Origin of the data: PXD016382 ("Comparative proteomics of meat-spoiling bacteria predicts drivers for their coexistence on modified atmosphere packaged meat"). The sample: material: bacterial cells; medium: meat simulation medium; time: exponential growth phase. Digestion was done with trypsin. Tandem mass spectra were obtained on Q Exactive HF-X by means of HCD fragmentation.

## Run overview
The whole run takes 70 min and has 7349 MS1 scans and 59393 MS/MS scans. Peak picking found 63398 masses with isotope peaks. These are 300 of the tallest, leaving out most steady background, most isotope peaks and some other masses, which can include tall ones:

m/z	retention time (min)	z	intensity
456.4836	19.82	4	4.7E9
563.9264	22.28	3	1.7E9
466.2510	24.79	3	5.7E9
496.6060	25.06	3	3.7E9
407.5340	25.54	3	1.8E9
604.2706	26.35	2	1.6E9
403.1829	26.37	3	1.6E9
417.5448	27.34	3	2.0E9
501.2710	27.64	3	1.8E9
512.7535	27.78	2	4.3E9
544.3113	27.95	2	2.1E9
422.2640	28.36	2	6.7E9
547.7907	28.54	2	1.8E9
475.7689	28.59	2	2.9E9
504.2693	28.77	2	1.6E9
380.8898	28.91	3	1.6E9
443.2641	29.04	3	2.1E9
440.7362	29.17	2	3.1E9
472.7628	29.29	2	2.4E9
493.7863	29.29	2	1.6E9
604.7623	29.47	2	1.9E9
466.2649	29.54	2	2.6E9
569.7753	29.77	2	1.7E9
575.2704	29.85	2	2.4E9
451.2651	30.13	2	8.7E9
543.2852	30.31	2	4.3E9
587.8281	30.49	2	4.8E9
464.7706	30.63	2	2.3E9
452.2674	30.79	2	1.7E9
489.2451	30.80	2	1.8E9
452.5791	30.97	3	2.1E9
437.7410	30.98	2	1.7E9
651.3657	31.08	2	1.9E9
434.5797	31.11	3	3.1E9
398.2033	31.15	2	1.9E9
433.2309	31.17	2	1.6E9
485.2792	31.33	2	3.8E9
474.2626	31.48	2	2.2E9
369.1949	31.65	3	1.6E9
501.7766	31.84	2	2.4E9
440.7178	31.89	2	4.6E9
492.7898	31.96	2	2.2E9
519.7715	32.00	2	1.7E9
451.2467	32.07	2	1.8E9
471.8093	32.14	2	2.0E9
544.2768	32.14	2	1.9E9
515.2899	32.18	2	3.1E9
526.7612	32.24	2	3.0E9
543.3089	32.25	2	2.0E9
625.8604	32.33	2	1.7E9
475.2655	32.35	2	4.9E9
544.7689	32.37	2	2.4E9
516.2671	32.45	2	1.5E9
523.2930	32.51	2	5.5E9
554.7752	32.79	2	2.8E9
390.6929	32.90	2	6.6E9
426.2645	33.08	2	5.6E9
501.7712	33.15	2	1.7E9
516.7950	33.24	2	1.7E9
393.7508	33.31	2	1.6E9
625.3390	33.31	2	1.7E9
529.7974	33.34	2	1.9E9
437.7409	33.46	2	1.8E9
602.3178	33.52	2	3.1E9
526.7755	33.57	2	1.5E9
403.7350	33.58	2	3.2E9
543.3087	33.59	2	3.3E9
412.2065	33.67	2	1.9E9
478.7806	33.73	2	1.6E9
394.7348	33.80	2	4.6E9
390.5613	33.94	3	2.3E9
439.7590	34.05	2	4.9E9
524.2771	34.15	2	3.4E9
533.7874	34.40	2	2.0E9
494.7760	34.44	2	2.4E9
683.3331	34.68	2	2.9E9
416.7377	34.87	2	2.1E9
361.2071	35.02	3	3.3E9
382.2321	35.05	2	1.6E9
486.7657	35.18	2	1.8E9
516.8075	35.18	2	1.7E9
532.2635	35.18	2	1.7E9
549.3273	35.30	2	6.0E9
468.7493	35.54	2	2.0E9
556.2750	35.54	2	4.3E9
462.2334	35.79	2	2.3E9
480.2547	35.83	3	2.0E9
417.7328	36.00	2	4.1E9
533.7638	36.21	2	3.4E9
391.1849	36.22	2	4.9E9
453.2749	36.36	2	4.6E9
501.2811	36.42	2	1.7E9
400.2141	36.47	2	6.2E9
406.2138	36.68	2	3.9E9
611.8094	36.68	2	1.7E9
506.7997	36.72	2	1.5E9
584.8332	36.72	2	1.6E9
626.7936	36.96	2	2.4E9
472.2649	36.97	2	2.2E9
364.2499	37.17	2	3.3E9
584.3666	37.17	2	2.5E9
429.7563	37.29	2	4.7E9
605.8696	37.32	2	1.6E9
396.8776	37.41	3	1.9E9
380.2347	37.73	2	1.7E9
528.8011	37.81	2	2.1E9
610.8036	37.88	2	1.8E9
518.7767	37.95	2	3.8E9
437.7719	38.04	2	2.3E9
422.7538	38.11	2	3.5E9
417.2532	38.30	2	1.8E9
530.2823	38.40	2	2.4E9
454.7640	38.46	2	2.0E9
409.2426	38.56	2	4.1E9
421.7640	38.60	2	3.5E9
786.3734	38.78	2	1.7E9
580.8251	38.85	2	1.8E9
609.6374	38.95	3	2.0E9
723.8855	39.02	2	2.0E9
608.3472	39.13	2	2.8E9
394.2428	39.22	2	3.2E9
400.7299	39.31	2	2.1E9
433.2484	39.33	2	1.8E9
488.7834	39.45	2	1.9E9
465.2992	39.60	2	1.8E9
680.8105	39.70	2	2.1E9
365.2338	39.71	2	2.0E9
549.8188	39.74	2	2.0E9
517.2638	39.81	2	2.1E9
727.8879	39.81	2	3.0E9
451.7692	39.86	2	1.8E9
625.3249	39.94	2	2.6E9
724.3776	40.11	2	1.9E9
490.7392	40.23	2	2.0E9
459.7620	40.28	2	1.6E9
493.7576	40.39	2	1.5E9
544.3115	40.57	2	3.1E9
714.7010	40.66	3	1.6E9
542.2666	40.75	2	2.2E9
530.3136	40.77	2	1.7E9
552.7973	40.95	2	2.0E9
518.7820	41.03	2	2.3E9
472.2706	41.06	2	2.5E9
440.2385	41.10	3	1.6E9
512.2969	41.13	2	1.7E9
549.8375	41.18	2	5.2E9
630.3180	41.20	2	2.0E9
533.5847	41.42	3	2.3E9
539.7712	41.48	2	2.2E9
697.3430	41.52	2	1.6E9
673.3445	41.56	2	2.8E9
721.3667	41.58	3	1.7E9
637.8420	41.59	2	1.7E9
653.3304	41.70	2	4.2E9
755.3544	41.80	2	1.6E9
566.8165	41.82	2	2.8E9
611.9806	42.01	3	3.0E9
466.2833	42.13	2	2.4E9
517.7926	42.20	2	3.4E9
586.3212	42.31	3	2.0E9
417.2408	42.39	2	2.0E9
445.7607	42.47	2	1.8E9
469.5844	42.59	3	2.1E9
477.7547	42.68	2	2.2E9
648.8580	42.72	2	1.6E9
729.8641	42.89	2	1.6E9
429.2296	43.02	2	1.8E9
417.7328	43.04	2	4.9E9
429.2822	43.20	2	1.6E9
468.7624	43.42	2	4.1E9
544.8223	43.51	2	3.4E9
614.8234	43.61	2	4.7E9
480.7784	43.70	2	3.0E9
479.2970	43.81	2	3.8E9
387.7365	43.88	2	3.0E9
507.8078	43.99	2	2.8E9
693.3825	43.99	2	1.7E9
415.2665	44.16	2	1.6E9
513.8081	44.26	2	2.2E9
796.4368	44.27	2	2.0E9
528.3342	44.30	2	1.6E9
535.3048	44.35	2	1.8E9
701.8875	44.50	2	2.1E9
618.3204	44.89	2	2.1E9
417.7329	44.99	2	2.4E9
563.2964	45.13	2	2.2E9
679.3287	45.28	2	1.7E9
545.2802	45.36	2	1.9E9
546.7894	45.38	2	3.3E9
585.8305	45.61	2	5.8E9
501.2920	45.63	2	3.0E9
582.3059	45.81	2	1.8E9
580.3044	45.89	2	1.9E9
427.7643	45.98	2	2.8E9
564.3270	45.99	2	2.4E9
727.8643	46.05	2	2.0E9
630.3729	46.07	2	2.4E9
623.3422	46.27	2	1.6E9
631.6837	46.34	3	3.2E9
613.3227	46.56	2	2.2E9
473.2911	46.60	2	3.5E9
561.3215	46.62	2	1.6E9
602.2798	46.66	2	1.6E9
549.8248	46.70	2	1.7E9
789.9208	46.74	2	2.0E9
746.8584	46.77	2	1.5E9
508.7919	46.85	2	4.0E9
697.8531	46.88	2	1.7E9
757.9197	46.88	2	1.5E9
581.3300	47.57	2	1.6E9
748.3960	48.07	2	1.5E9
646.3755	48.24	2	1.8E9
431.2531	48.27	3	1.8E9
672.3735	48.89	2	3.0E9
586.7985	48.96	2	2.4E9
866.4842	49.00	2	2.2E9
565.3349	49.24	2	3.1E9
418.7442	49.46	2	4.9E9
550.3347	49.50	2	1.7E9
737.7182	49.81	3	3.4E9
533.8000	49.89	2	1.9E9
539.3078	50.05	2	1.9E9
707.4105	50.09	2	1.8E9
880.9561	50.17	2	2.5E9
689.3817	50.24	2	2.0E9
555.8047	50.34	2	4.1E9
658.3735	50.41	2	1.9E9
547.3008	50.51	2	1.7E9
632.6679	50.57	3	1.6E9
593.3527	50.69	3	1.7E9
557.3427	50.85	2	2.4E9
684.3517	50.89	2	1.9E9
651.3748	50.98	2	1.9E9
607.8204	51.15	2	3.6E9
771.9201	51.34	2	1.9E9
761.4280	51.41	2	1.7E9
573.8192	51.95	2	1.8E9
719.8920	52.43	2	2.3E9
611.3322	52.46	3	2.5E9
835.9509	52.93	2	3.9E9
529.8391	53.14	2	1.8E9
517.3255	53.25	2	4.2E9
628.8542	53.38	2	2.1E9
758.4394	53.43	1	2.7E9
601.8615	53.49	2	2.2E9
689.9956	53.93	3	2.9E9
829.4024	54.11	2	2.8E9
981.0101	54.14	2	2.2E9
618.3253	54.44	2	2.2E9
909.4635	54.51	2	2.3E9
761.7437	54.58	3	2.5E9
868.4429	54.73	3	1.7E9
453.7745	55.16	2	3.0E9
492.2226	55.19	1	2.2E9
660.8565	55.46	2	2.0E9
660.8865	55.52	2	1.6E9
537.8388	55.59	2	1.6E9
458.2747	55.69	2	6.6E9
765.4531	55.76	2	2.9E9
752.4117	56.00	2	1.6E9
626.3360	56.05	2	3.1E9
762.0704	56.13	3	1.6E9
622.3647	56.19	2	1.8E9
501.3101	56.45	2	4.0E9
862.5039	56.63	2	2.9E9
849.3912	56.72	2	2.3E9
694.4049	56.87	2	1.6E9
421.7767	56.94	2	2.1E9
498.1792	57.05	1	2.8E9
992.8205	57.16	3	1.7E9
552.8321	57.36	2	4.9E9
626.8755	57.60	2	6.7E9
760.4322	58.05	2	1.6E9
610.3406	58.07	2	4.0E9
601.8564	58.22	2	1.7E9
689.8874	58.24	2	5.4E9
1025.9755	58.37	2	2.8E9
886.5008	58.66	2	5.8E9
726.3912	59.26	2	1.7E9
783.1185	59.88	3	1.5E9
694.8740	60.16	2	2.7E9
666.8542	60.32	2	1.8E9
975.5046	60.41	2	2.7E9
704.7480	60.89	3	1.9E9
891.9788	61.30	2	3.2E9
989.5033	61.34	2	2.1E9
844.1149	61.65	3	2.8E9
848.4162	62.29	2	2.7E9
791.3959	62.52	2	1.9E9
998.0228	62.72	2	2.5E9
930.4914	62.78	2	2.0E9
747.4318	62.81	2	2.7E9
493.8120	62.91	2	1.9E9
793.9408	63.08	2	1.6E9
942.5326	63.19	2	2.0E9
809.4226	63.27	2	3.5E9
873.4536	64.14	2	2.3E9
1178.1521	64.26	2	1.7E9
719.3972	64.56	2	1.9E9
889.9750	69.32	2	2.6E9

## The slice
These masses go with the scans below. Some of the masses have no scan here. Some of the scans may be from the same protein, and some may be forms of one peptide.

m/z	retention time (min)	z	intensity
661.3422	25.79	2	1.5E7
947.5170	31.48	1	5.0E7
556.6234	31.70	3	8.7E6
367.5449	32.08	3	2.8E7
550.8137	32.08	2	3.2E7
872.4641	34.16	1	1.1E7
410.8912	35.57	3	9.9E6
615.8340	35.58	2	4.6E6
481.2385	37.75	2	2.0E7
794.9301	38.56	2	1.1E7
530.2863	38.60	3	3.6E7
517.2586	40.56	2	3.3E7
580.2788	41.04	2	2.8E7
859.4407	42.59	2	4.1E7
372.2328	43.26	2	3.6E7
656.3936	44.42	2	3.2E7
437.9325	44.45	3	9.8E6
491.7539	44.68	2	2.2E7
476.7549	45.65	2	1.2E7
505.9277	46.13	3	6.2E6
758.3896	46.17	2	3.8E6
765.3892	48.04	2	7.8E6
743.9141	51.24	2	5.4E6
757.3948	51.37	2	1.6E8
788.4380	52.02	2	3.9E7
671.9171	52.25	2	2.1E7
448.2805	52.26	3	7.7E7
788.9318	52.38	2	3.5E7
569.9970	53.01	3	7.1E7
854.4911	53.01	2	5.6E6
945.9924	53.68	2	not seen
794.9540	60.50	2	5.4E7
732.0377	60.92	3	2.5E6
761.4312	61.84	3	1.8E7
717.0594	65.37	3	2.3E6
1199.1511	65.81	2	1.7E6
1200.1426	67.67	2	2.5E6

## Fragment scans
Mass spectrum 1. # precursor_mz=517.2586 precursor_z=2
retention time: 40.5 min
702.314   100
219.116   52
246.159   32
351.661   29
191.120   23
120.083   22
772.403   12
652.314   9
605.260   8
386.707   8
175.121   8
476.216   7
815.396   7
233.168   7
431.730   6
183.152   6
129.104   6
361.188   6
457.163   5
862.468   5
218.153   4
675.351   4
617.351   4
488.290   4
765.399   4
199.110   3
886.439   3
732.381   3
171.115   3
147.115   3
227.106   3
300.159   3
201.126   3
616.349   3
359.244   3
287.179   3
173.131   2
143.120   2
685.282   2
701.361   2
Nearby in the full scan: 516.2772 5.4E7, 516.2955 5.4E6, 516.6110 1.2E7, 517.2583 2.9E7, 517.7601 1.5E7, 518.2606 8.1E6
Top hit: FAIPEDDAR
ID confidence: very strong, 99%
Assignments:
* 120.08 = imm F
* 175.12 = y1
* 191.12 = a2
* 199.11 = int PE-CO
* 219.12 = b2
* 227.11 = int PE
* 246.16 = y2
* 351.66 = y6^2
* 361.19 = y3
* 457.16 = int PEDD
* 476.22 = y4
* 605.26 = y5
* 685.28 = y6-NH3
* 702.31 = y6
* 815.40 = y7
* 886.44 = y8

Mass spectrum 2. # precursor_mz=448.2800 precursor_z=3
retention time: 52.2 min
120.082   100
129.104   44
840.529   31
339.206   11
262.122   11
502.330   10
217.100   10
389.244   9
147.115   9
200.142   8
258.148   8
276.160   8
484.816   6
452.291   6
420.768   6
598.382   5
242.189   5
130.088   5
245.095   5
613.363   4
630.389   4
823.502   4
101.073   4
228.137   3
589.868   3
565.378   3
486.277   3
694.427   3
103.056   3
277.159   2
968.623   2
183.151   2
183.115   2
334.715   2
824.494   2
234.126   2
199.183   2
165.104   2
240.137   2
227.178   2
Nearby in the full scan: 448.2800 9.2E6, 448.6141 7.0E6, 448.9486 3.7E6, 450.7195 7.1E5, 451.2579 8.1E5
Top hit: FNLKPLQIIEK
ID confidence: very strong, 99%
Assignments:
* 101.07 = imm Q
* 120.08 = imm F
* 129.10 = y1-H2O
* 130.09 = y1-NH3
* 147.12 = y1
* 199.18 = int II-CO
* 200.14 = int NL-CO
* 227.18 = int II
* 228.14 = int NL
* 234.13 = a2
* 242.19 = int LK
* 245.10 = b2-NH3
* 258.15 = y2-H2O
* 262.12 = b2
* 276.16 = y2
* 339.21 = int PLQ
* 389.24 = y3
* 420.77 = y7^2
* 452.29 = int PLQI
* 484.82 = y8^2
* 486.28 = b4-NH3
* 502.33 = y4
* 565.38 = int PLQII
* 589.87 = y10-NH3^2
* 598.38 = y10^2
* 613.36 = y5-NH3
* 630.39 = y5
* 823.50 = y7-NH3
* 840.53 = y7
* 968.62 = y8

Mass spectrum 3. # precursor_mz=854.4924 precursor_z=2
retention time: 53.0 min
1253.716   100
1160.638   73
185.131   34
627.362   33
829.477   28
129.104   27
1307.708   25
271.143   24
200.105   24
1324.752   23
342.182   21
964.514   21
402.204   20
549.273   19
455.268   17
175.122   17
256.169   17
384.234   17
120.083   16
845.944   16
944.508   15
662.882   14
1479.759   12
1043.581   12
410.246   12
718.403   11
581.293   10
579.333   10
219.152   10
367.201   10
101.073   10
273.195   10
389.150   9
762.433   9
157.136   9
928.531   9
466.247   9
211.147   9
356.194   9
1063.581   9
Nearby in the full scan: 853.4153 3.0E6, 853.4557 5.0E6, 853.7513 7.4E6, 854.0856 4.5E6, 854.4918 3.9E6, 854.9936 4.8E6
Top hit: LAAQAPIVDHILQYR
ID confidence: very strong, 99%
Assignments:
* 101.07 = imm Q
* 157.14 = a2
* 175.12 = y1
* 185.13 = b2
* 200.11 = int AQ
* 211.15 = int PI
* 256.17 = b3
* 271.14 = int AAQ
* 342.18 = int AAQA
* 367.20 = b4-NH3
* 410.25 = int QAPI
* 455.27 = b5
* 466.25 = y3
* 579.33 = y4
* 627.36 = y10^2
* 662.88 = y11^2
* 718.40 = y12-NH3^2
* 762.43 = y13^2
* 829.48 = y6
* 944.51 = y7
* 1043.58 = y8
* 1253.72 = y10
* 1324.75 = y11
Likely interfering peptide: KTGDFPVGNVIFMQR (2+, m/z 854.95): b4 402.20, b5 549.27, y4 581.29, y8 964.51, y9 1063.58, y10 1160.64, y11 1307.71, y13 1479.76

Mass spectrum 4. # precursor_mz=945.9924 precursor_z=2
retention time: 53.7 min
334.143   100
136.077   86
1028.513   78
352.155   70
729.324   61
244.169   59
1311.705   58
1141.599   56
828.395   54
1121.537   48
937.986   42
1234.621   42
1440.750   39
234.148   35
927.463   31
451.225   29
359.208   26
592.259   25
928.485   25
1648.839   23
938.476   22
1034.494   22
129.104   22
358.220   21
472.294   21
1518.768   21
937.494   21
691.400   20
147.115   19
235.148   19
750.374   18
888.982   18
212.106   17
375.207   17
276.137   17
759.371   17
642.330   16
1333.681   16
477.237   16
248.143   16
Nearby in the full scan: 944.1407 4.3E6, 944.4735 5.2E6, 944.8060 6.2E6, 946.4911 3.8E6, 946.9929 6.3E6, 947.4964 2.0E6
Top hit: STYVEGLLTVVHDQDSK
ID confidence: very strong, 99%
Assignments:
* 129.10 = y1-H2O
* 136.08 = imm Y
* 147.12 = y1
* 234.15 = y2
* 334.14 = b3-H2O
* 352.16 = b3
* 451.23 = b4
* 477.24 = y4
* 592.26 = y5
* 729.32 = y6
* 750.37 = b7
* 828.40 = y7
* 927.46 = y8
* 1028.51 = y9
* 1141.60 = y10
* 1311.71 = y12
* 1440.75 = y13
Likely interfering peptide: QFVGQVISGENFDLPSR (2+, m/z 946.99): b2 276.14, y3 359.21, b3 375.21, y4 472.29, y10 1121.54, y11 1234.62, y14 1518.77

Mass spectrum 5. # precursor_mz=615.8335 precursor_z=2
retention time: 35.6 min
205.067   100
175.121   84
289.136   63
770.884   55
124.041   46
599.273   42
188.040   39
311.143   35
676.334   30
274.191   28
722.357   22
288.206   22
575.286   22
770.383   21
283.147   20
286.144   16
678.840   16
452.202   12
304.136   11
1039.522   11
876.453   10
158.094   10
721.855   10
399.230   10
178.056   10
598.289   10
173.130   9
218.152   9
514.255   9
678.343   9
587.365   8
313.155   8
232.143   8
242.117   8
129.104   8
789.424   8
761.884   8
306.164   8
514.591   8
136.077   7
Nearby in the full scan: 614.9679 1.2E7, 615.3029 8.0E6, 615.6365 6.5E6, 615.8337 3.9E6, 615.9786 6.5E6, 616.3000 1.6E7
Top hit: LRDIGSDLEGR
ID confidence: strong, 90%
Assignments:
* 158.09 = y1-NH3
* 175.12 = y1
* 232.14 = y2
* 286.14 = y5-H2O^2
* 676.33 = y6
* 1039.52 = b10-NH3

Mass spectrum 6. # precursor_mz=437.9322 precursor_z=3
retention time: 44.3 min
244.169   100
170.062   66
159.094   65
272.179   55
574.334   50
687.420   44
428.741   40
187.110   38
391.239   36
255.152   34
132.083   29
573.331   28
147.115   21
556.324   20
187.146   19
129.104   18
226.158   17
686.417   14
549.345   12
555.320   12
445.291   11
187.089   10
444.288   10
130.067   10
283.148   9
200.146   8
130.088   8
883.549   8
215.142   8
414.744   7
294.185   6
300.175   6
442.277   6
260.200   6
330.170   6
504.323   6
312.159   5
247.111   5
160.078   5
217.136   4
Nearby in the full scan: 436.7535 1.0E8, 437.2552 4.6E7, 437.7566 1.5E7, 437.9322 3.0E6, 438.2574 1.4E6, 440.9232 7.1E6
Top hit: DVTLLQRPELK
ID confidence: strong, 90%
Assignments:
* 129.10 = y1-H2O
* 130.09 = y1-NH3
* 147.12 = y1
* 187.11 = a2
* 260.20 = y2
* 442.28 = y7^2
* 549.35 = y9^2
* 574.33 = b10-H2O^2
* 883.55 = y7

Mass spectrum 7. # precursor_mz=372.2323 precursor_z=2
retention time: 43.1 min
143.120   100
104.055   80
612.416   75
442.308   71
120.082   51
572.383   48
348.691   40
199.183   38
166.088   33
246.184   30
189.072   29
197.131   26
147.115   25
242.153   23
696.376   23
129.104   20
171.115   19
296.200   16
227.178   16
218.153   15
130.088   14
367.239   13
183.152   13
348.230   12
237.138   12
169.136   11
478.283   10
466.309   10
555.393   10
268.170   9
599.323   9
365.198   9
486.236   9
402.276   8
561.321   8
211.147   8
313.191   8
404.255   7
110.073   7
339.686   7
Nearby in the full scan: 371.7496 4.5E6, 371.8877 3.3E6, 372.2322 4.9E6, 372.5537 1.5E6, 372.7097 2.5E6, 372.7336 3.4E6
Top hit: MGLPVVK
ID confidence: very strong, 99%
Assignments:
* 104.06 = imm M
* 129.10 = y1-H2O
* 130.09 = y1-NH3
* 147.12 = y1
* 189.07 = b2
* 246.18 = y2
* 268.17 = int GLP
* 296.20 = int PVV
* 367.24 = int GLPV
* 442.31 = y4
* 555.39 = y5
* 612.42 = y6

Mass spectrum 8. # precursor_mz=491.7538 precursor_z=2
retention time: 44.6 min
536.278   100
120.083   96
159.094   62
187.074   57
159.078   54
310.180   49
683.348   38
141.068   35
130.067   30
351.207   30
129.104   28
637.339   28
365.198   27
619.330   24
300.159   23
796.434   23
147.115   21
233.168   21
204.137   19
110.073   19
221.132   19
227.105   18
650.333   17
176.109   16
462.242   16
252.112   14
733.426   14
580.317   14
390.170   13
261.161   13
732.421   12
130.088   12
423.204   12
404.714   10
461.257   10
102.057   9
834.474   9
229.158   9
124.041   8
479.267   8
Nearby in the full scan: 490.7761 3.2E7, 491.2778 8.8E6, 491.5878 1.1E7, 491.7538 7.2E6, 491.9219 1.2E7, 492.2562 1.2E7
Top hit: GELFPEYK
ID confidence: very strong, 99%
Assignments:
* 102.06 = imm E
* 120.08 = imm F
* 129.10 = y1-H2O
* 130.09 = y1-NH3
* 147.12 = y1
* 159.08 = a2
* 187.07 = b2
* 227.11 = int PE
* 233.17 = int LF-CO
* 261.16 = int LF
* 300.16 = b3
* 310.18 = y2
* 390.17 = int PEY
* 536.28 = y4
* 683.35 = y5
* 796.43 = y6
Likely interfering peptide: INHLGDWGTQFGK (3+, m/z 491.59): y2 204.14, y3 351.21, b3 365.20, y4 479.27, y5 580.32, y6 637.34, b6 650.33

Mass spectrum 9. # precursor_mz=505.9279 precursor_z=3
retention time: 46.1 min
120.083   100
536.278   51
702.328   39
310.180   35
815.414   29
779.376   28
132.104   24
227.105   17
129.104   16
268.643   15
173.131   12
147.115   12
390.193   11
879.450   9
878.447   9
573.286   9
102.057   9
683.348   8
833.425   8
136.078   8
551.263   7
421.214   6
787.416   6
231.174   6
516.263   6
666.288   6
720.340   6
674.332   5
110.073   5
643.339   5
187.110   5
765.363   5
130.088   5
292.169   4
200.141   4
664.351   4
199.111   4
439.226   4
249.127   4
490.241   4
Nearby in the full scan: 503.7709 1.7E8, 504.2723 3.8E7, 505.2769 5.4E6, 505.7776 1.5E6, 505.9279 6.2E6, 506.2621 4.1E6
Relative to scan 8, this peptide measures about 533.27 Da heavier. Shared peaks include scan 8's y1, y2, y4 and y5. Shifted by that mass: that scan's b2 to 720.34 (b6 here), b3 to 833.43 (b7 here).
Top hit: ETFRGELFPEYK
ID confidence: very strong, 99%
Assignments:
* 102.06 = a1
* 120.08 = imm F
* 129.10 = y1-H2O
* 130.09 = y1-NH3
* 136.08 = imm Y
* 147.12 = y1
* 199.11 = int PE-CO
* 227.11 = int PE
* 249.13 = int TF
* 268.64 = y4^2
* 292.17 = y2-H2O
* 310.18 = y2
* 421.21 = y3-H2O
* 439.23 = y3
* 516.26 = b4-H2O
* 536.28 = y4
* 573.29 = b5-H2O
* 643.34 = y10^2
* 683.35 = y5
* 702.33 = b6-H2O
* 720.34 = b6
* 815.41 = b7-H2O
* 833.43 = b7

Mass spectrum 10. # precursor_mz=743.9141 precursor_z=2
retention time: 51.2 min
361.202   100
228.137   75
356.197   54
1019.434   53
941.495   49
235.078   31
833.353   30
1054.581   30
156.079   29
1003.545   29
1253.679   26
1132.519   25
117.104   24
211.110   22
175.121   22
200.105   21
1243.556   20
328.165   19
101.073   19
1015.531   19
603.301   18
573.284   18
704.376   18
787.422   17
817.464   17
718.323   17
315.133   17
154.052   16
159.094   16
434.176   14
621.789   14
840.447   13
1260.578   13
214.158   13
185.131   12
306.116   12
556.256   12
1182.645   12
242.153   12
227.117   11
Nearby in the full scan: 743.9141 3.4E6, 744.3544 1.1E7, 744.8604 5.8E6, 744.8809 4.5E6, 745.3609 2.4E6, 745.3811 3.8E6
Top hit: IAAEVWLTTGAQAR
ID confidence: strong, 90%
Assignments:
* 101.07 = imm Q
* 159.09 = imm W
* 175.12 = y1
* 185.13 = b2
* 704.38 = y7
* 817.46 = y8
* 1003.55 = y9

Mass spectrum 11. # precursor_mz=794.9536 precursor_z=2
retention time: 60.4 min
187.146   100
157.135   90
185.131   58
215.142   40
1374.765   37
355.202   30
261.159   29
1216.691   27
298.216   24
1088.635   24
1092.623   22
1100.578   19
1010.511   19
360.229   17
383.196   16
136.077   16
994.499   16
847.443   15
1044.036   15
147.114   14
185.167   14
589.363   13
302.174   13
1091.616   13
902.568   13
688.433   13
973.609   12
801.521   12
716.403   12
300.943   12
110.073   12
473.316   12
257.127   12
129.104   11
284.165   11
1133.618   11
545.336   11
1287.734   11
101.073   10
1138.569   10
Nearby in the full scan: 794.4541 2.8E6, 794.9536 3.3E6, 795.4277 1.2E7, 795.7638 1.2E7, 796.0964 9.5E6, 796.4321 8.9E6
Top hit: TISAGADATLVTDLLK
ID confidence: very strong, 99%
Assignments:
* 129.10 = y1-H2O
* 147.11 = y1
* 187.15 = a2
* 215.14 = b2
* 284.17 = b3-H2O
* 302.17 = b3
* 355.20 = b4-H2O
* 589.36 = y5
* 688.43 = y6
* 801.52 = y7
* 902.57 = y8
* 973.61 = y9
* 1088.64 = y10
* 1216.69 = y12
* 1287.73 = y13
* 1374.77 = y14

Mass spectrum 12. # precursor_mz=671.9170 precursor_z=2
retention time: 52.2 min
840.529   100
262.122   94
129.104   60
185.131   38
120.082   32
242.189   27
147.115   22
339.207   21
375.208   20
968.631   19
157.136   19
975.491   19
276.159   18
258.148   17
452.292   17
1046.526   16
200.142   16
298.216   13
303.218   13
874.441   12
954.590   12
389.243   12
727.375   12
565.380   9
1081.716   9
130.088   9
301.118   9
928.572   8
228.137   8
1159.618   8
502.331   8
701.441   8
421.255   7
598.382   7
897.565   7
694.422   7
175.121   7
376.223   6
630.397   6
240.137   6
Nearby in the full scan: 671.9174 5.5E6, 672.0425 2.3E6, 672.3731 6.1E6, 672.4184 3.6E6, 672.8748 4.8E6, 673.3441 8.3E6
Same neutral mass as scan 2, in a different charge state and at about the same time. The peaks in common include scan 2's b2, y1, y2, y3, y4, y7, y8 and y10^2.
Top hit: FNLKPLQIIEK
ID confidence: very strong, 99%
Assignments:
* 120.08 = imm F
* 129.10 = y1-H2O
* 130.09 = y1-NH3
* 147.12 = y1
* 200.14 = int NL-CO
* 228.14 = int NL
* 242.19 = int LK
* 258.15 = y2-H2O
* 262.12 = b2
* 276.16 = y2
* 339.21 = int PLQ
* 375.21 = b3
* 389.24 = y3
* 421.26 = b7^2
* 452.29 = int PLQI
* 502.33 = y4
* 565.38 = int PLQII
* 598.38 = y10^2
* 694.42 = int PLQIIE
* 840.53 = y7
* 954.59 = b8
* 968.63 = y8
* 1081.72 = y9
Likely interfering peptide: IALATFSTYTQK (2+, m/z 672.37): b2 185.13, b3 298.22, y3 376.22, y6 727.38, y7 874.44, y8 975.49, y9 1046.53, y10 1159.62

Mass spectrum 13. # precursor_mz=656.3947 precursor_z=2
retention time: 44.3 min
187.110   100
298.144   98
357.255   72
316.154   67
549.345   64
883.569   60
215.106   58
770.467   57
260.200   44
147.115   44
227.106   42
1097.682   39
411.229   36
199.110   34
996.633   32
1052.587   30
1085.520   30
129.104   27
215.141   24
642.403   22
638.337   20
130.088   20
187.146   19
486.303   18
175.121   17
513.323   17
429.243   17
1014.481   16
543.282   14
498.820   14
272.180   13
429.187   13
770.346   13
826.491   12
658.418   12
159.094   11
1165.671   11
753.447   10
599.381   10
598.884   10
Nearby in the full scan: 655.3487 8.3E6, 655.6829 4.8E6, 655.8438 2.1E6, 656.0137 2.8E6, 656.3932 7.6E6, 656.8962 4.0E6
Same neutral mass as scan 6, at another charge and at about the same time. Shared peaks include scan 6's y1, y2 and y9^2.
Top hit: DVTLLQRPELK
ID confidence: very strong, 99%
Assignments:
* 129.10 = y1-H2O
* 130.09 = y1-NH3
* 147.12 = y1
* 187.11 = a2
* 187.15 = int TL-CO
* 199.11 = int PE-CO
* 215.11 = b2
* 215.14 = int TL
* 227.11 = int PE
* 260.20 = y2
* 298.14 = b3-H2O
* 316.15 = b3
* 411.23 = b4-H2O
* 429.24 = b4
* 486.30 = y4
* 498.82 = y8^2
* 549.35 = y9^2
* 598.88 = y10^2
* 599.38 = y10^2 M+1
* 642.40 = y5
* 770.47 = y6
* 826.49 = b7
* 996.63 = y8
* 1052.59 = b9
* 1097.68 = y9
* 1165.67 = b10

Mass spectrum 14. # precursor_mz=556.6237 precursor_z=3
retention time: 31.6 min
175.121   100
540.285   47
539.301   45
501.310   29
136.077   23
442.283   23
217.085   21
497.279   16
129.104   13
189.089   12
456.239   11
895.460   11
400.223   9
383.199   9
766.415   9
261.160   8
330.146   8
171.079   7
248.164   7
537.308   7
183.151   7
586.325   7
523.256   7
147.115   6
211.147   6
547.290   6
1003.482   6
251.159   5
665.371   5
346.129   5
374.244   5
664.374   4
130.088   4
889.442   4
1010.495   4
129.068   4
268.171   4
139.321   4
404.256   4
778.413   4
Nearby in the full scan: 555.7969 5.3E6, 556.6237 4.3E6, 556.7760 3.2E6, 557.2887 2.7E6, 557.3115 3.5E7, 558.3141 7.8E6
Top hit: KALTGDTSDNYPGVTK as its M+1 isotope
ID confidence: strong, 90%
Assignments:
* 129.10 = y1-H2O
* 130.09 = y1-NH3
* 136.08 = imm Y
* 147.12 = y1
* 248.16 = y2
* 251.16 = y5^2
* 404.26 = y4
* 501.31 = y5
* 586.33 = b6
* 664.37 = y6
* 778.41 = y7
* 889.44 = b9
* 1003.48 = b10

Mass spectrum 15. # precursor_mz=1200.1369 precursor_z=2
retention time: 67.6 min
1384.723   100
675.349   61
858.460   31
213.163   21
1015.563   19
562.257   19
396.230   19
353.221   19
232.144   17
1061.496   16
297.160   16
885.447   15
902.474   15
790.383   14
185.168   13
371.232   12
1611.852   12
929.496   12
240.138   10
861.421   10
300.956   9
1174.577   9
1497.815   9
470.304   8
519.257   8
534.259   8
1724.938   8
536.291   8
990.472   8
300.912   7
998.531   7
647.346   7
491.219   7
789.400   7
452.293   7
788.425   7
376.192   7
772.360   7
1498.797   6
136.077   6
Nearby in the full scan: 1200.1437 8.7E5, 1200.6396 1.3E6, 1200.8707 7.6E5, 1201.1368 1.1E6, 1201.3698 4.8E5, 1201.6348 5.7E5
Top hit: LADDFILNIPIIAEAN(deam)GVATDGR
ID confidence: very strong, 98%
Assignments:
* 232.14 = y2
* 376.19 = int DFI
* 491.22 = int DDFI
* 519.26 = y5
* 534.26 = a5
* 562.26 = b5
* 675.35 = y7
* 772.36 = y8-H2O
* 788.43 = b7
* 790.38 = y8
* 861.42 = y9
* 885.45 = b8-NH3
* 902.47 = b8
* 990.47 = y10
* 998.53 = b9-NH3
* 1015.56 = b9
* 1061.50 = y11
* 1174.58 = y12
* 1384.72 = y14
* 1497.82 = y15
* 1611.85 = y16
* 1724.94 = b16

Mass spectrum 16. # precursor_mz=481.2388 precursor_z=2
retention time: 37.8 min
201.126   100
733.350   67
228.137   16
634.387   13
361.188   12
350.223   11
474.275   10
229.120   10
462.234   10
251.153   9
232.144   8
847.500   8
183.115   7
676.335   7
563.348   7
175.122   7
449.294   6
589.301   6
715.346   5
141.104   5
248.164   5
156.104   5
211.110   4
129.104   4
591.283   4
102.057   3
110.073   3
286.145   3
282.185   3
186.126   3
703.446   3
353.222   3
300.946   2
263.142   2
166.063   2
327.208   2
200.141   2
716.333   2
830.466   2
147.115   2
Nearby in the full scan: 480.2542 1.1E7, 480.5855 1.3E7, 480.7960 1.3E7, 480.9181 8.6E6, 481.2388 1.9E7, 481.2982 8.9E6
Relative to scan 5, this peptide measures about 269.19 Da lighter. The peaks in common include that scan's y1, y2 and y6.
Top hit: DIGSDLEGR
ID confidence: very strong, 99%
Assignments:
* 102.06 = imm E
* 175.12 = y1
* 201.13 = a2
* 211.11 = b2-H2O
* 229.12 = b2
* 232.14 = y2
* 286.15 = b3
* 361.19 = y3
* 474.28 = y4
* 589.30 = y5
* 676.34 = y6
* 715.35 = y7-H2O
* 716.33 = y7-NH3
* 733.35 = y7
Likely interfering peptide: INVATTITK (2+, m/z 480.80): y1 147.12, b2 228.14, y2 248.16, b3 327.21, y5 563.35, y6 634.39, y8 847.50

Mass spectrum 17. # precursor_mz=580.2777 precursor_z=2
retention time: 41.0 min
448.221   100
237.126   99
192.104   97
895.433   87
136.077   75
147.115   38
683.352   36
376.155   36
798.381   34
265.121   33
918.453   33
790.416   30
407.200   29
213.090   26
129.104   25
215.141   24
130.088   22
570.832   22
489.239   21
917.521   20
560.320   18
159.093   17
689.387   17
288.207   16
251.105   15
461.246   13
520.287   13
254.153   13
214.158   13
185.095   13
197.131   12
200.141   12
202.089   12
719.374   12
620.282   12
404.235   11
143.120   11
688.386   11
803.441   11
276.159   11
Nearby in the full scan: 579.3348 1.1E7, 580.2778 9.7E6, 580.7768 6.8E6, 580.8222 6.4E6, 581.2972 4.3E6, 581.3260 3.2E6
Top hit: YTPDYIMEK
ID confidence: very strong, 99%
Assignments:
* 129.10 = y1-H2O
* 130.09 = y1-NH3
* 136.08 = imm Y
* 147.12 = y1
* 185.10 = int PD-CO
* 213.09 = int PD
* 237.13 = a2
* 265.12 = b2
* 276.16 = y2
* 376.16 = int PDY
* 407.20 = y3
* 448.22 = y7^2
* 489.24 = int PDYI
* 520.29 = y4
* 620.28 = int PDYIM
* 683.35 = y5
* 798.38 = y6
* 895.43 = y7

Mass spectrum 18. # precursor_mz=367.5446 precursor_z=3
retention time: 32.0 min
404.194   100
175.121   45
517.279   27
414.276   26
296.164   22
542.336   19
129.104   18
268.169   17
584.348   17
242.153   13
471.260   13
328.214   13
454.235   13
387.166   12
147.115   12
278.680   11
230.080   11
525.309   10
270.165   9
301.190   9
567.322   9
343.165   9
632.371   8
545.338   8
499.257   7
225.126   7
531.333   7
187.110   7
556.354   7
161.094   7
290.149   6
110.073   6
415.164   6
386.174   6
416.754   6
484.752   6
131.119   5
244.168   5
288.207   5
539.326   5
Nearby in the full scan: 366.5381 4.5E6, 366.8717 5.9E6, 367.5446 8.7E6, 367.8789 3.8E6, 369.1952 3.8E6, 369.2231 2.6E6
Top hit: LKDNLINDR
ID confidence: very strong, 98%
Assignments:
* 175.12 = y1
* 230.08 = int DN
* 290.15 = y2
* 343.17 = int DNL
* 387.17 = y3-NH3
* 404.19 = y3
* 454.24 = b4-NH3
* 471.26 = b4
* 517.28 = y4
* 556.35 = a5
* 567.32 = b5-NH3
* 584.35 = b5

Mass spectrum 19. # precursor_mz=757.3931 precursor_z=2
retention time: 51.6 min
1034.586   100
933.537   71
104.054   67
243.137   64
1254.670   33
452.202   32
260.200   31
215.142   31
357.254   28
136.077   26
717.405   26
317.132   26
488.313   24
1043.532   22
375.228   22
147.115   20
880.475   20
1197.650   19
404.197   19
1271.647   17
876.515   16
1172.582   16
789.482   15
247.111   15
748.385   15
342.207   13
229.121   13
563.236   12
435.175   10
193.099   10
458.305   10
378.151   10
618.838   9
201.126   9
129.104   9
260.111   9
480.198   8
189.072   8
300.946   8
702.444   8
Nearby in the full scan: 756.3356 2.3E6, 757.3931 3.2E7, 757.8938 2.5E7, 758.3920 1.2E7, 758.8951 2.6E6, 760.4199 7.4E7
Top hit: AGMGYTGSSTILDLK
ID confidence: very strong, 99%
Assignments:
* 104.05 = imm M
* 129.10 = y1-H2O
* 136.08 = imm Y
* 147.12 = y1
* 189.07 = int GM
* 201.13 = int LD-CO
* 215.14 = int TI
* 229.12 = int LD
* 260.11 = b3
* 260.20 = y2
* 317.13 = b4
* 375.23 = y3
* 452.20 = a5
* 480.20 = b5
* 488.31 = y4
* 563.24 = b6-H2O
* 618.84 = y12-H2O^2
* 702.44 = y6
* 748.39 = prec-H2O^2
* 789.48 = y7
* 876.52 = y8
* 933.54 = y9
* 1034.59 = y10
* 1197.65 = y11
* 1254.67 = y12
Likely interfering peptide: IEVEYYGAMTPLK (2+, m/z 757.40): b2 243.14, b3 342.21, y3 357.25, y4 458.31, y7 717.41, y8 880.48, y9 1043.53, y10 1172.58, y11 1271.65

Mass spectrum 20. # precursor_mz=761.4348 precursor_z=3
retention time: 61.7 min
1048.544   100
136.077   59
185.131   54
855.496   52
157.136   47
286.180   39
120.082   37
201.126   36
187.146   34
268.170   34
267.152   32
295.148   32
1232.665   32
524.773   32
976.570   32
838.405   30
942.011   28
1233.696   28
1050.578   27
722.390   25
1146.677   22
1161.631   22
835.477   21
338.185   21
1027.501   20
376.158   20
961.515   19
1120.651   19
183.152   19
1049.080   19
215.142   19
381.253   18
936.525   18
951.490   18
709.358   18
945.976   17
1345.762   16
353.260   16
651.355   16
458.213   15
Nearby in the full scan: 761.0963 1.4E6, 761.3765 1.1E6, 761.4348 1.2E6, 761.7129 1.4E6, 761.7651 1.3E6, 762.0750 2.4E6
Top hit: LATILTDAHLALPLEEIEYR as its M+1 isotope
ID confidence: very strong, 99%
Assignments:
* 136.08 = imm Y
* 157.14 = a2
* 185.13 = b2
* 187.15 = int TI-CO
* 215.14 = int TI
* 268.17 = b3-H2O
* 286.18 = b3
* 338.19 = y2
* 381.25 = b4-H2O
* 524.77 = y8^2
* 709.36 = y5
* 838.41 = y6
* 936.53 = b9
* 942.01 = y16^2
* 951.49 = y7
* 1048.54 = y8
* 1049.08 = y18^2
* 1120.65 = b11
* 1161.63 = y9
* 1232.67 = y10
* 1345.76 = y11

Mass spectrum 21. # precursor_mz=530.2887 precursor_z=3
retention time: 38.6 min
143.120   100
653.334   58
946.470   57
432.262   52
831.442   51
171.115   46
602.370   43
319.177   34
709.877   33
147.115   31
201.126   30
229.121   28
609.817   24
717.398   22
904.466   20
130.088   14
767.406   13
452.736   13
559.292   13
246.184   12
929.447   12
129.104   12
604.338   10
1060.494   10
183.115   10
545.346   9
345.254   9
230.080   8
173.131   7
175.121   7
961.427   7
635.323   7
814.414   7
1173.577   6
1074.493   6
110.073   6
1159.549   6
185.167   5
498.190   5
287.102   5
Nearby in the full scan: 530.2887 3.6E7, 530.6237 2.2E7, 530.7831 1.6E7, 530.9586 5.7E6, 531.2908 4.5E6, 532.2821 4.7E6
Top hit: AVISTGGVHYSGDVVK
ID confidence: very strong, 99%
Assignments:
* 110.07 = imm H
* 129.10 = y1-H2O
* 130.09 = y1-NH3
* 143.12 = a2
* 147.12 = y1
* 171.12 = b2
* 173.13 = y3^2
* 183.12 = int IS-H2O
* 201.13 = int IS
* 246.18 = y2
* 345.25 = y3
* 452.74 = y8^2
* 559.29 = y11^2
* 604.34 = y6
* 609.82 = y12^2
* 653.33 = y13^2
* 709.88 = y14^2
* 767.41 = y7
* 904.47 = y8
Likely interfering peptide: IDNDGILGSR (2+, m/z 530.28): y1 175.12, b2 229.12, y3 319.18, y4 432.26, y5 545.35, y6 602.37, y7 717.40, y8 831.44, y9 946.47

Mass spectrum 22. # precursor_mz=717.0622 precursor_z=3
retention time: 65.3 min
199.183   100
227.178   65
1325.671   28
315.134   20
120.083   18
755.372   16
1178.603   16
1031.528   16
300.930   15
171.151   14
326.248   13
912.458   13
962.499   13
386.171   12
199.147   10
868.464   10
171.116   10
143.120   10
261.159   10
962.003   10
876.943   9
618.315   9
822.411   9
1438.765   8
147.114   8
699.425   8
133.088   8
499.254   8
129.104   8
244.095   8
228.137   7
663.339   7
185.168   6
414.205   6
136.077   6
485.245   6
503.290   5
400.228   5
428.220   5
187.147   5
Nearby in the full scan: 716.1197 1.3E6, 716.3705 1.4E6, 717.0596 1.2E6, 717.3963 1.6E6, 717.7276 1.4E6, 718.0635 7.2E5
Top hit: LIVAGADAIFFYLHDELNK
ID confidence: very strong, 99%
Assignments:
* 120.08 = imm F
* 129.10 = y1-H2O
* 136.08 = imm Y
* 143.12 = int VA-CO
* 147.11 = y1
* 171.12 = int VA
* 199.18 = a2
* 227.18 = b2
* 228.14 = int LN
* 244.10 = int GAD
* 261.16 = y2
* 315.13 = int AGAD
* 326.25 = b3
* 503.29 = y4
* 618.32 = y5
* 663.34 = y10^2
* 755.37 = y6
* 868.46 = y7
* 876.94 = y15^2
* 912.46 = y16^2
* 962.00 = y17^2
* 962.50 = y17^2 M+1
* 1031.53 = y8
* 1178.60 = y9
* 1325.67 = y10
* 1438.77 = y11

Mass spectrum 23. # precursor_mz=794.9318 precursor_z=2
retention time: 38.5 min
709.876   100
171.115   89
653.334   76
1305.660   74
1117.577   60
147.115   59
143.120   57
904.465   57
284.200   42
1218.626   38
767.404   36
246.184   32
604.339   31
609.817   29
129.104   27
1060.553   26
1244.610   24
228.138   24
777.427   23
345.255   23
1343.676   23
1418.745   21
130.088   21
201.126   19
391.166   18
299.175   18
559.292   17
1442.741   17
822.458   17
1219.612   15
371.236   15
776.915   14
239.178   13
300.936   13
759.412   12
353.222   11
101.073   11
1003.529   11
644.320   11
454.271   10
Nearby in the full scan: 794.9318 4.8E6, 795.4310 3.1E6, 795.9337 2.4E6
The same neutral mass as scan 21, at another charge and at about the same time. Shared peaks include scan 21's y3, y6, y7, y8, y11^2, y12^2, y13^2 and y14^2.
Top hit: AVISTGGVHYSGDVVK
ID confidence: very strong, 99%
Assignments:
* 129.10 = y1-H2O
* 130.09 = y1-NH3
* 143.12 = a2
* 147.12 = y1
* 171.12 = b2
* 201.13 = int IS
* 246.18 = y2
* 284.20 = b3
* 345.26 = y3
* 353.22 = b4-H2O
* 371.24 = b4
* 454.27 = b5-H2O
* 559.29 = y11^2
* 604.34 = y6
* 609.82 = y12^2
* 653.33 = y13^2
* 709.88 = y14^2
* 759.41 = y15^2
* 767.40 = y7
* 822.46 = b9
* 904.47 = y8
* 1003.53 = y9
* 1060.55 = y10
* 1117.58 = y11
* 1218.63 = y12
* 1244.61 = b13
* 1305.66 = y13
* 1343.68 = b14
* 1418.75 = y14
* 1442.74 = b15

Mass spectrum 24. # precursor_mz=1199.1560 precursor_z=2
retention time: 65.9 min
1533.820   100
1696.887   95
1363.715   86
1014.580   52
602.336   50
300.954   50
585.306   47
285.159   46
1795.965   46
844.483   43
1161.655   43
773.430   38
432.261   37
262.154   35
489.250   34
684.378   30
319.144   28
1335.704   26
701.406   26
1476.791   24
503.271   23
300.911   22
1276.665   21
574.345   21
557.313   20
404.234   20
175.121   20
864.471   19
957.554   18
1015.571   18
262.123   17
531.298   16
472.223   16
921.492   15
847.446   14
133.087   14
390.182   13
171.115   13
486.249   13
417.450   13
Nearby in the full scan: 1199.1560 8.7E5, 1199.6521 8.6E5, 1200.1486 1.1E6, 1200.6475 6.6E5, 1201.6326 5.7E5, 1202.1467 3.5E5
Top hit: AVNFGIVYGISDFGLANNLGISR
ID confidence: strong, 90%
Assignments:
* 171.12 = b2
* 175.12 = y1
* 262.12 = int NF
* 262.15 = y2
* 285.16 = b3
* 319.14 = int NFG
* 432.26 = y4
* 472.22 = b5-NH3
* 489.25 = b5
* 574.35 = a6
* 585.31 = b6-NH3
* 602.34 = b6
* 684.38 = b7-NH3
* 701.41 = b7
* 773.43 = y7
* 844.48 = y8
* 847.45 = b8-NH3
* 864.47 = b8
* 921.49 = b9
* 957.55 = y9
* 1014.58 = y10
* 1161.66 = y11
* 1276.67 = y12
* 1363.72 = y13
* 1476.79 = y14
* 1533.82 = y15
* 1696.89 = y16
* 1795.97 = y17

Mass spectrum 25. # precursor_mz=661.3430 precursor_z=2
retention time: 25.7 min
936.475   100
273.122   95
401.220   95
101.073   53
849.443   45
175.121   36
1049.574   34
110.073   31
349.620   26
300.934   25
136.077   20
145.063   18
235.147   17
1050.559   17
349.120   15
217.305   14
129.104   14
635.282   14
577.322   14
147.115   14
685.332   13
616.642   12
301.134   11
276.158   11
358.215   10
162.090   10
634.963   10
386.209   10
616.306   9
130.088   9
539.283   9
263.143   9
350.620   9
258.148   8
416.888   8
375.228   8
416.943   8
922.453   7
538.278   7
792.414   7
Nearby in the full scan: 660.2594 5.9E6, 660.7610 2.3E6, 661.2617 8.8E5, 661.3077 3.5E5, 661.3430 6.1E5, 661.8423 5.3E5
Top hit: SGQISGSQTTVEK
ID confidence: very strong, 99%
Assignments:
* 101.07 = imm Q
* 129.10 = y1-H2O
* 130.09 = y1-NH3
* 145.06 = b2
* 147.12 = y1
* 258.15 = y2-H2O
* 273.12 = b3
* 276.16 = y2
* 358.22 = a4
* 375.23 = y3
* 386.21 = b4
* 577.32 = y5
* 792.41 = y7
* 849.44 = y8
* 936.48 = y9
* 1049.57 = y10

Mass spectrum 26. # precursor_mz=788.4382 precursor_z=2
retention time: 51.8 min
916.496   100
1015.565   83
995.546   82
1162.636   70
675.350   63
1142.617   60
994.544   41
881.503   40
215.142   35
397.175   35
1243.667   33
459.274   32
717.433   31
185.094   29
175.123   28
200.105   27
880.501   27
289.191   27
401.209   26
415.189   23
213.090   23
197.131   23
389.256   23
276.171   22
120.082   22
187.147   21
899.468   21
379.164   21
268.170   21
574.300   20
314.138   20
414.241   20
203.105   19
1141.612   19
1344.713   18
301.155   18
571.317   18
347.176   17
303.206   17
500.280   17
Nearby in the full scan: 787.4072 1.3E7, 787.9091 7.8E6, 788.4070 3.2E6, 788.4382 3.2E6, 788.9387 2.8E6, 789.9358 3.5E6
Top hit: LTAQFVQITDNGLR
ID confidence: very strong, 99%
Assignments:
* 120.08 = imm F
* 175.12 = y1
* 187.15 = a2
* 197.13 = b2-H2O
* 200.11 = int AQ
* 215.14 = b2
* 268.17 = b3-H2O
* 301.16 = int TAQ
* 347.18 = int AQF
* 414.24 = b4
* 459.27 = y4
* 574.30 = y5
* 675.35 = y6
* 899.47 = y8-NH3
* 916.50 = y8
* 1015.57 = y9
* 1162.64 = y10
* 1344.71 = y12-NH3
Likely interfering peptide: ETTTFNYNTLLTR (2+, m/z 787.41): y2 276.17, y3 389.26, y6 717.43, y7 880.50, y8 994.54, y9 1141.61

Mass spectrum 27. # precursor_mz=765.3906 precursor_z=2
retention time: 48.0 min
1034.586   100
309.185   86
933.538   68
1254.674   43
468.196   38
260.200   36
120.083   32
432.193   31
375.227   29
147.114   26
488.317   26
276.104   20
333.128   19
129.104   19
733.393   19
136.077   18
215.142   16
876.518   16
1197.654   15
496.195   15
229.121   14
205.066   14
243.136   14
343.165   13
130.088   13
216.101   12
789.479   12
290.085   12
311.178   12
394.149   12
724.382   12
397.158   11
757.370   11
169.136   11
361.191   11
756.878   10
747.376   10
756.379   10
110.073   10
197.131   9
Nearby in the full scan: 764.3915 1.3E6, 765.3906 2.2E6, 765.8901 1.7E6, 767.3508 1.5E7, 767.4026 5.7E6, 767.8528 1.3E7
Relative to scan 19, this peptide measures about 15.99 Da heavier. Shared peaks include scan 19's y3, y4, y7, y8, y9, y10, y11 and y12. Shifted by that mass: scan 19's b3 to 276.10, b4 to 333.13, b5 to 496.20.
Top hit: AGM(ox)GYTGSSTILDLK
ID confidence: very strong, 99%
Assignments:
* 129.10 = y1-H2O
* 130.09 = y1-NH3
* 136.08 = imm Y
* 147.11 = y1
* 197.13 = int TI-H2O
* 205.07 = int GM(ox)
* 215.14 = int TI
* 229.12 = int LD
* 260.20 = y2
* 276.10 = b3
* 333.13 = b4
* 375.23 = y3
* 432.19 = b5-CH4SO
* 468.20 = a5
* 488.32 = y4
* 496.20 = b5
* 733.39 = prec-CH4SO^2
* 756.38 = prec-H2O^2
* 756.88 = prec-NH3^2
* 789.48 = y7
* 876.52 = y8
* 933.54 = y9
* 1034.59 = y10
* 1197.65 = y11
* 1254.67 = y12

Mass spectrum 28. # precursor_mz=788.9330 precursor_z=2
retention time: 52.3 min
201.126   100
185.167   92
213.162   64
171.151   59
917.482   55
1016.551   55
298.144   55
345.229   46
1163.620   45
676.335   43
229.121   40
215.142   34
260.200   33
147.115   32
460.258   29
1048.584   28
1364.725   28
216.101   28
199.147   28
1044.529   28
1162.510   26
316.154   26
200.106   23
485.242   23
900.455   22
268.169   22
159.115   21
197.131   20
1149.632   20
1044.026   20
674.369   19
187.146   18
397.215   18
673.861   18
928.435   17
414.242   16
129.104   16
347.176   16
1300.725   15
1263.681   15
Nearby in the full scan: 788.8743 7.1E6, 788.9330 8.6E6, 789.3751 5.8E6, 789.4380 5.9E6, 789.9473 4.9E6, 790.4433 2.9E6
Against scan 26, the neutral mass is about 0.99 Da heavier. Recurring here: that scan's b2 and b4. Shifted by that mass: scan 26's y4 to 460.26, y6 to 676.34, y8 to 917.48, y9 to 1016.55, y10 to 1163.62.
Top hit: LTAQFVQITDN(deam)GLR
ID confidence: very strong, 99%
Assignments:
* 187.15 = a2
* 197.13 = b2-H2O
* 215.14 = b2
* 268.17 = b3-H2O
* 345.23 = y3
* 347.18 = int AQF
* 397.22 = b4-NH3
* 414.24 = b4
* 460.26 = y4
* 676.34 = y6
* 900.46 = y8-NH3
* 917.48 = y8
* 1016.55 = y9
* 1163.62 = y10

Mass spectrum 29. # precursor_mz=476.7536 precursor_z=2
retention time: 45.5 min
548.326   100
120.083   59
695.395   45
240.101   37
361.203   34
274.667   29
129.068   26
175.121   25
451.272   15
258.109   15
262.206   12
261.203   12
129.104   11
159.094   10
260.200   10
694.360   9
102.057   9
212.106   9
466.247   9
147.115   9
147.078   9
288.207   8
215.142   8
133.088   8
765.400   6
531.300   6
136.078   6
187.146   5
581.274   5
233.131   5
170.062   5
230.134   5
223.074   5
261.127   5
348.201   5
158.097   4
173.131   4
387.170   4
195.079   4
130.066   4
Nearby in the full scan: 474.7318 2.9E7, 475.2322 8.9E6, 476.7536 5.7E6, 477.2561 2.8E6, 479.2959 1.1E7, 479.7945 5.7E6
Top hit: EQFPYLR
ID confidence: very strong, 99%
Assignments:
* 102.06 = a1
* 120.08 = imm F
* 136.08 = imm Y
* 158.10 = y1-NH3
* 175.12 = y1
* 233.13 = int PY-CO
* 240.10 = b2-H2O
* 258.11 = b2
* 261.13 = int PY
* 274.67 = y4^2
* 288.21 = y2
* 348.20 = y5^2
* 387.17 = b3-H2O
* 451.27 = y3
* 531.30 = y4-NH3
* 548.33 = y4
* 695.40 = y5

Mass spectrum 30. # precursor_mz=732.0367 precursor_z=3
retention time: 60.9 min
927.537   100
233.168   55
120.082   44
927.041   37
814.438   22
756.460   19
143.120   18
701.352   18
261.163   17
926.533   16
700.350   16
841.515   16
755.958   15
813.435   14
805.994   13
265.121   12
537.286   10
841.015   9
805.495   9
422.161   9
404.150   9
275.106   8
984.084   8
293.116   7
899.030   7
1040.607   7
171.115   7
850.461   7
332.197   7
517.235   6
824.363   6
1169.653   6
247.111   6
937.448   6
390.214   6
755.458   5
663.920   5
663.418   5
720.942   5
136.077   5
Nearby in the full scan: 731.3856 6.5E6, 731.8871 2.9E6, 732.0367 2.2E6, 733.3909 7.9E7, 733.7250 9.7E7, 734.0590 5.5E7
Top hit: GIDYDNLVTFYENLDFKK
ID confidence: weak, 60%
Lower-ranked matches: another sequence or form (weak, 40%)
Assignments:
* 120.08 = imm F
* 136.08 = imm Y
* 143.12 = a2
* 171.12 = b2

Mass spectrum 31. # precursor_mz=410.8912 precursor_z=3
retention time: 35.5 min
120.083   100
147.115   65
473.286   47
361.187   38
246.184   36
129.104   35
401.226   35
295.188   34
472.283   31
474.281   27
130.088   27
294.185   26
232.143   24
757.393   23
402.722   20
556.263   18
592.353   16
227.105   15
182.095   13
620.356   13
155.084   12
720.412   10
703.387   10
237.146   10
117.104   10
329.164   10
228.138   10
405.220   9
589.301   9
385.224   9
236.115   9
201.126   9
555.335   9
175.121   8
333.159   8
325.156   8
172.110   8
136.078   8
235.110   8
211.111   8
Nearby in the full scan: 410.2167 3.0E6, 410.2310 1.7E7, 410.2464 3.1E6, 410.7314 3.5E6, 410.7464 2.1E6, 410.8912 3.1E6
Against scan 16, the neutral mass is about 269.19 Da heavier. Recurring here: scan 16's y1, y2, y3 and y5. Moved by the same mass: scan 16's b3 to 555.34 (b5 here).
Top hit: LRDIGSDLEGR
ID confidence: strong, 90%
Assignments:
* 175.12 = y1
* 232.14 = y2
* 361.19 = y3
* 385.22 = b3
* 405.22 = prec-NH3^3
* 555.34 = b5
* 589.30 = y5
* 757.39 = b7

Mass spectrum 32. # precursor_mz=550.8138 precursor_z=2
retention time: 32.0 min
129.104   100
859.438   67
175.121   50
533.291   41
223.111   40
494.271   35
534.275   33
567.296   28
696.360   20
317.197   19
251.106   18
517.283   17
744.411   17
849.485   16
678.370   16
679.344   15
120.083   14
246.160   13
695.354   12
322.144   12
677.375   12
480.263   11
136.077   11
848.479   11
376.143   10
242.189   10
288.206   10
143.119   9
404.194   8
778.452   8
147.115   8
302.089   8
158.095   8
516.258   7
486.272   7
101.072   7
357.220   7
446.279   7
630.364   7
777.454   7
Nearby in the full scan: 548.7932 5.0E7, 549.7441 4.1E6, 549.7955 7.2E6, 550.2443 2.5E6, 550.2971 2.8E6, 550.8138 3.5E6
Same neutral mass as scan 18, in a different charge state and at about the same time. The peaks in common include that scan's y1, y3 and y4.
Top hit: LKDNLINDR
ID confidence: very strong, 99%
Assignments:
* 158.10 = y1-NH3
* 175.12 = y1
* 242.19 = b2
* 357.22 = b3
* 404.19 = y3
* 494.27 = y8^2
* 517.28 = y4
* 630.36 = y5
* 744.41 = y6
* 859.44 = y7

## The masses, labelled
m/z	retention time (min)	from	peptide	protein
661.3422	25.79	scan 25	SGQISGSQTTVEK	polA
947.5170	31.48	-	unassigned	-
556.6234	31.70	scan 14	KALTGDTSDNYPGVTK as its M+1 isotope	polA
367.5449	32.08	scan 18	LKDNLINDR	polA
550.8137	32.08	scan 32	LKDNLINDR	polA
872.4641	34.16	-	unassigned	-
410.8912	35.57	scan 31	LRDIGSDLEGR	polA
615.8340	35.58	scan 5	LRDIGSDLEGR	polA
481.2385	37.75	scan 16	DIGSDLEGR	polA
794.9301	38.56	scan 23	AVISTGGVHYSGDVVK	IMP dehydrogenase (A0A9Q3XTW9)
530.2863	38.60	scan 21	AVISTGGVHYSGDVVK	IMP dehydrogenase (A0A9Q3XTW9)
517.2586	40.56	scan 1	FAIPEDDAR	polA
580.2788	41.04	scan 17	YTPDYIMEK	polA
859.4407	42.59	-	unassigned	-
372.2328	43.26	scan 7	MGLPVVK	polA
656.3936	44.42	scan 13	DVTLLQRPELK	polA
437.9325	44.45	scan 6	DVTLLQRPELK	polA
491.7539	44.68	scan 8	GELFPEYK	polA
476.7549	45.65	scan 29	EQFPYLR	polA
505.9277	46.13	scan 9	ETFRGELFPEYK	polA
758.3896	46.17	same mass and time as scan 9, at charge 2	ETFRGELFPEYK	polA
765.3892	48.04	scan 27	AGM(ox)GYTGSSTILDLK	IMP dehydrogenase (A0A9Q3XTW9)
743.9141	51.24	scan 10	IAAEVWLTTGAQAR	IMP dehydrogenase (A0A9Q3XTW9)
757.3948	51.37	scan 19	AGMGYTGSSTILDLK	IMP dehydrogenase (A0A9Q3XTW9)
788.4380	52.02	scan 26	LTAQFVQITDNGLR	IMP dehydrogenase (A0A9Q3XTW9)
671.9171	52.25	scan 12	FNLKPLQIIEK	polA
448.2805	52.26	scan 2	FNLKPLQIIEK	polA
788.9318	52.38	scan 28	LTAQFVQITDN(deam)GLR	IMP dehydrogenase (A0A9Q3XTW9)
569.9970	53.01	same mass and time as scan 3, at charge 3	LAAQAPIVDHILQYR	polA
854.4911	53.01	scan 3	LAAQAPIVDHILQYR	polA
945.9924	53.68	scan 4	STYVEGLLTVVHDQDSK	polA
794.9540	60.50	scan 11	TISAGADATLVTDLLK	IMP dehydrogenase (A0A9Q3XTW9)
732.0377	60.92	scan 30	GIDYDNLVTFYENLDFKK (uncertain)	polA, if the peptide is right
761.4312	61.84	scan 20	LATILTDAHLALPLEEIEYR as its M+1 isotope	polA
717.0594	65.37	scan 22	LIVAGADAIFFYLHDELNK	IMP dehydrogenase (A0A9Q3XTW9)
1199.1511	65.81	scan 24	AVNFGIVYGISDFGLANNLGISR	polA
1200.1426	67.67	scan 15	LADDFILNIPIIAEAN(deam)GVATDGR	IMP dehydrogenase (A0A9Q3XTW9)

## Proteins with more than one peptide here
- Scans 1, 2, 3, 4, 5, 6, 7, 8, 9, 12, 13, 14, 16, 17, 18, 20, 24, 25, 29, 31 and 32: 17 peptides of DNA polymerase I (polA, A0ABM9V1V6). These scans cover residues 69-80, 92-98, 166-201, 232-240, 249-268, 297-309, 364-374, 450-458, 516-526, 558-564, 580-594, 601-617 and 724-746 of its 893 residues. Scan 30 may belong here too.
- Scans 10, 11, 15, 19, 21, 22, 23, 26, 27 and 28: 7 peptides of IMP dehydrogenase (KIJ12_08280, A0A9Q3XTW9). These scans cover residues 35-57, 109-122, 126-144, 219-250 and 280-308 of its 326 residues.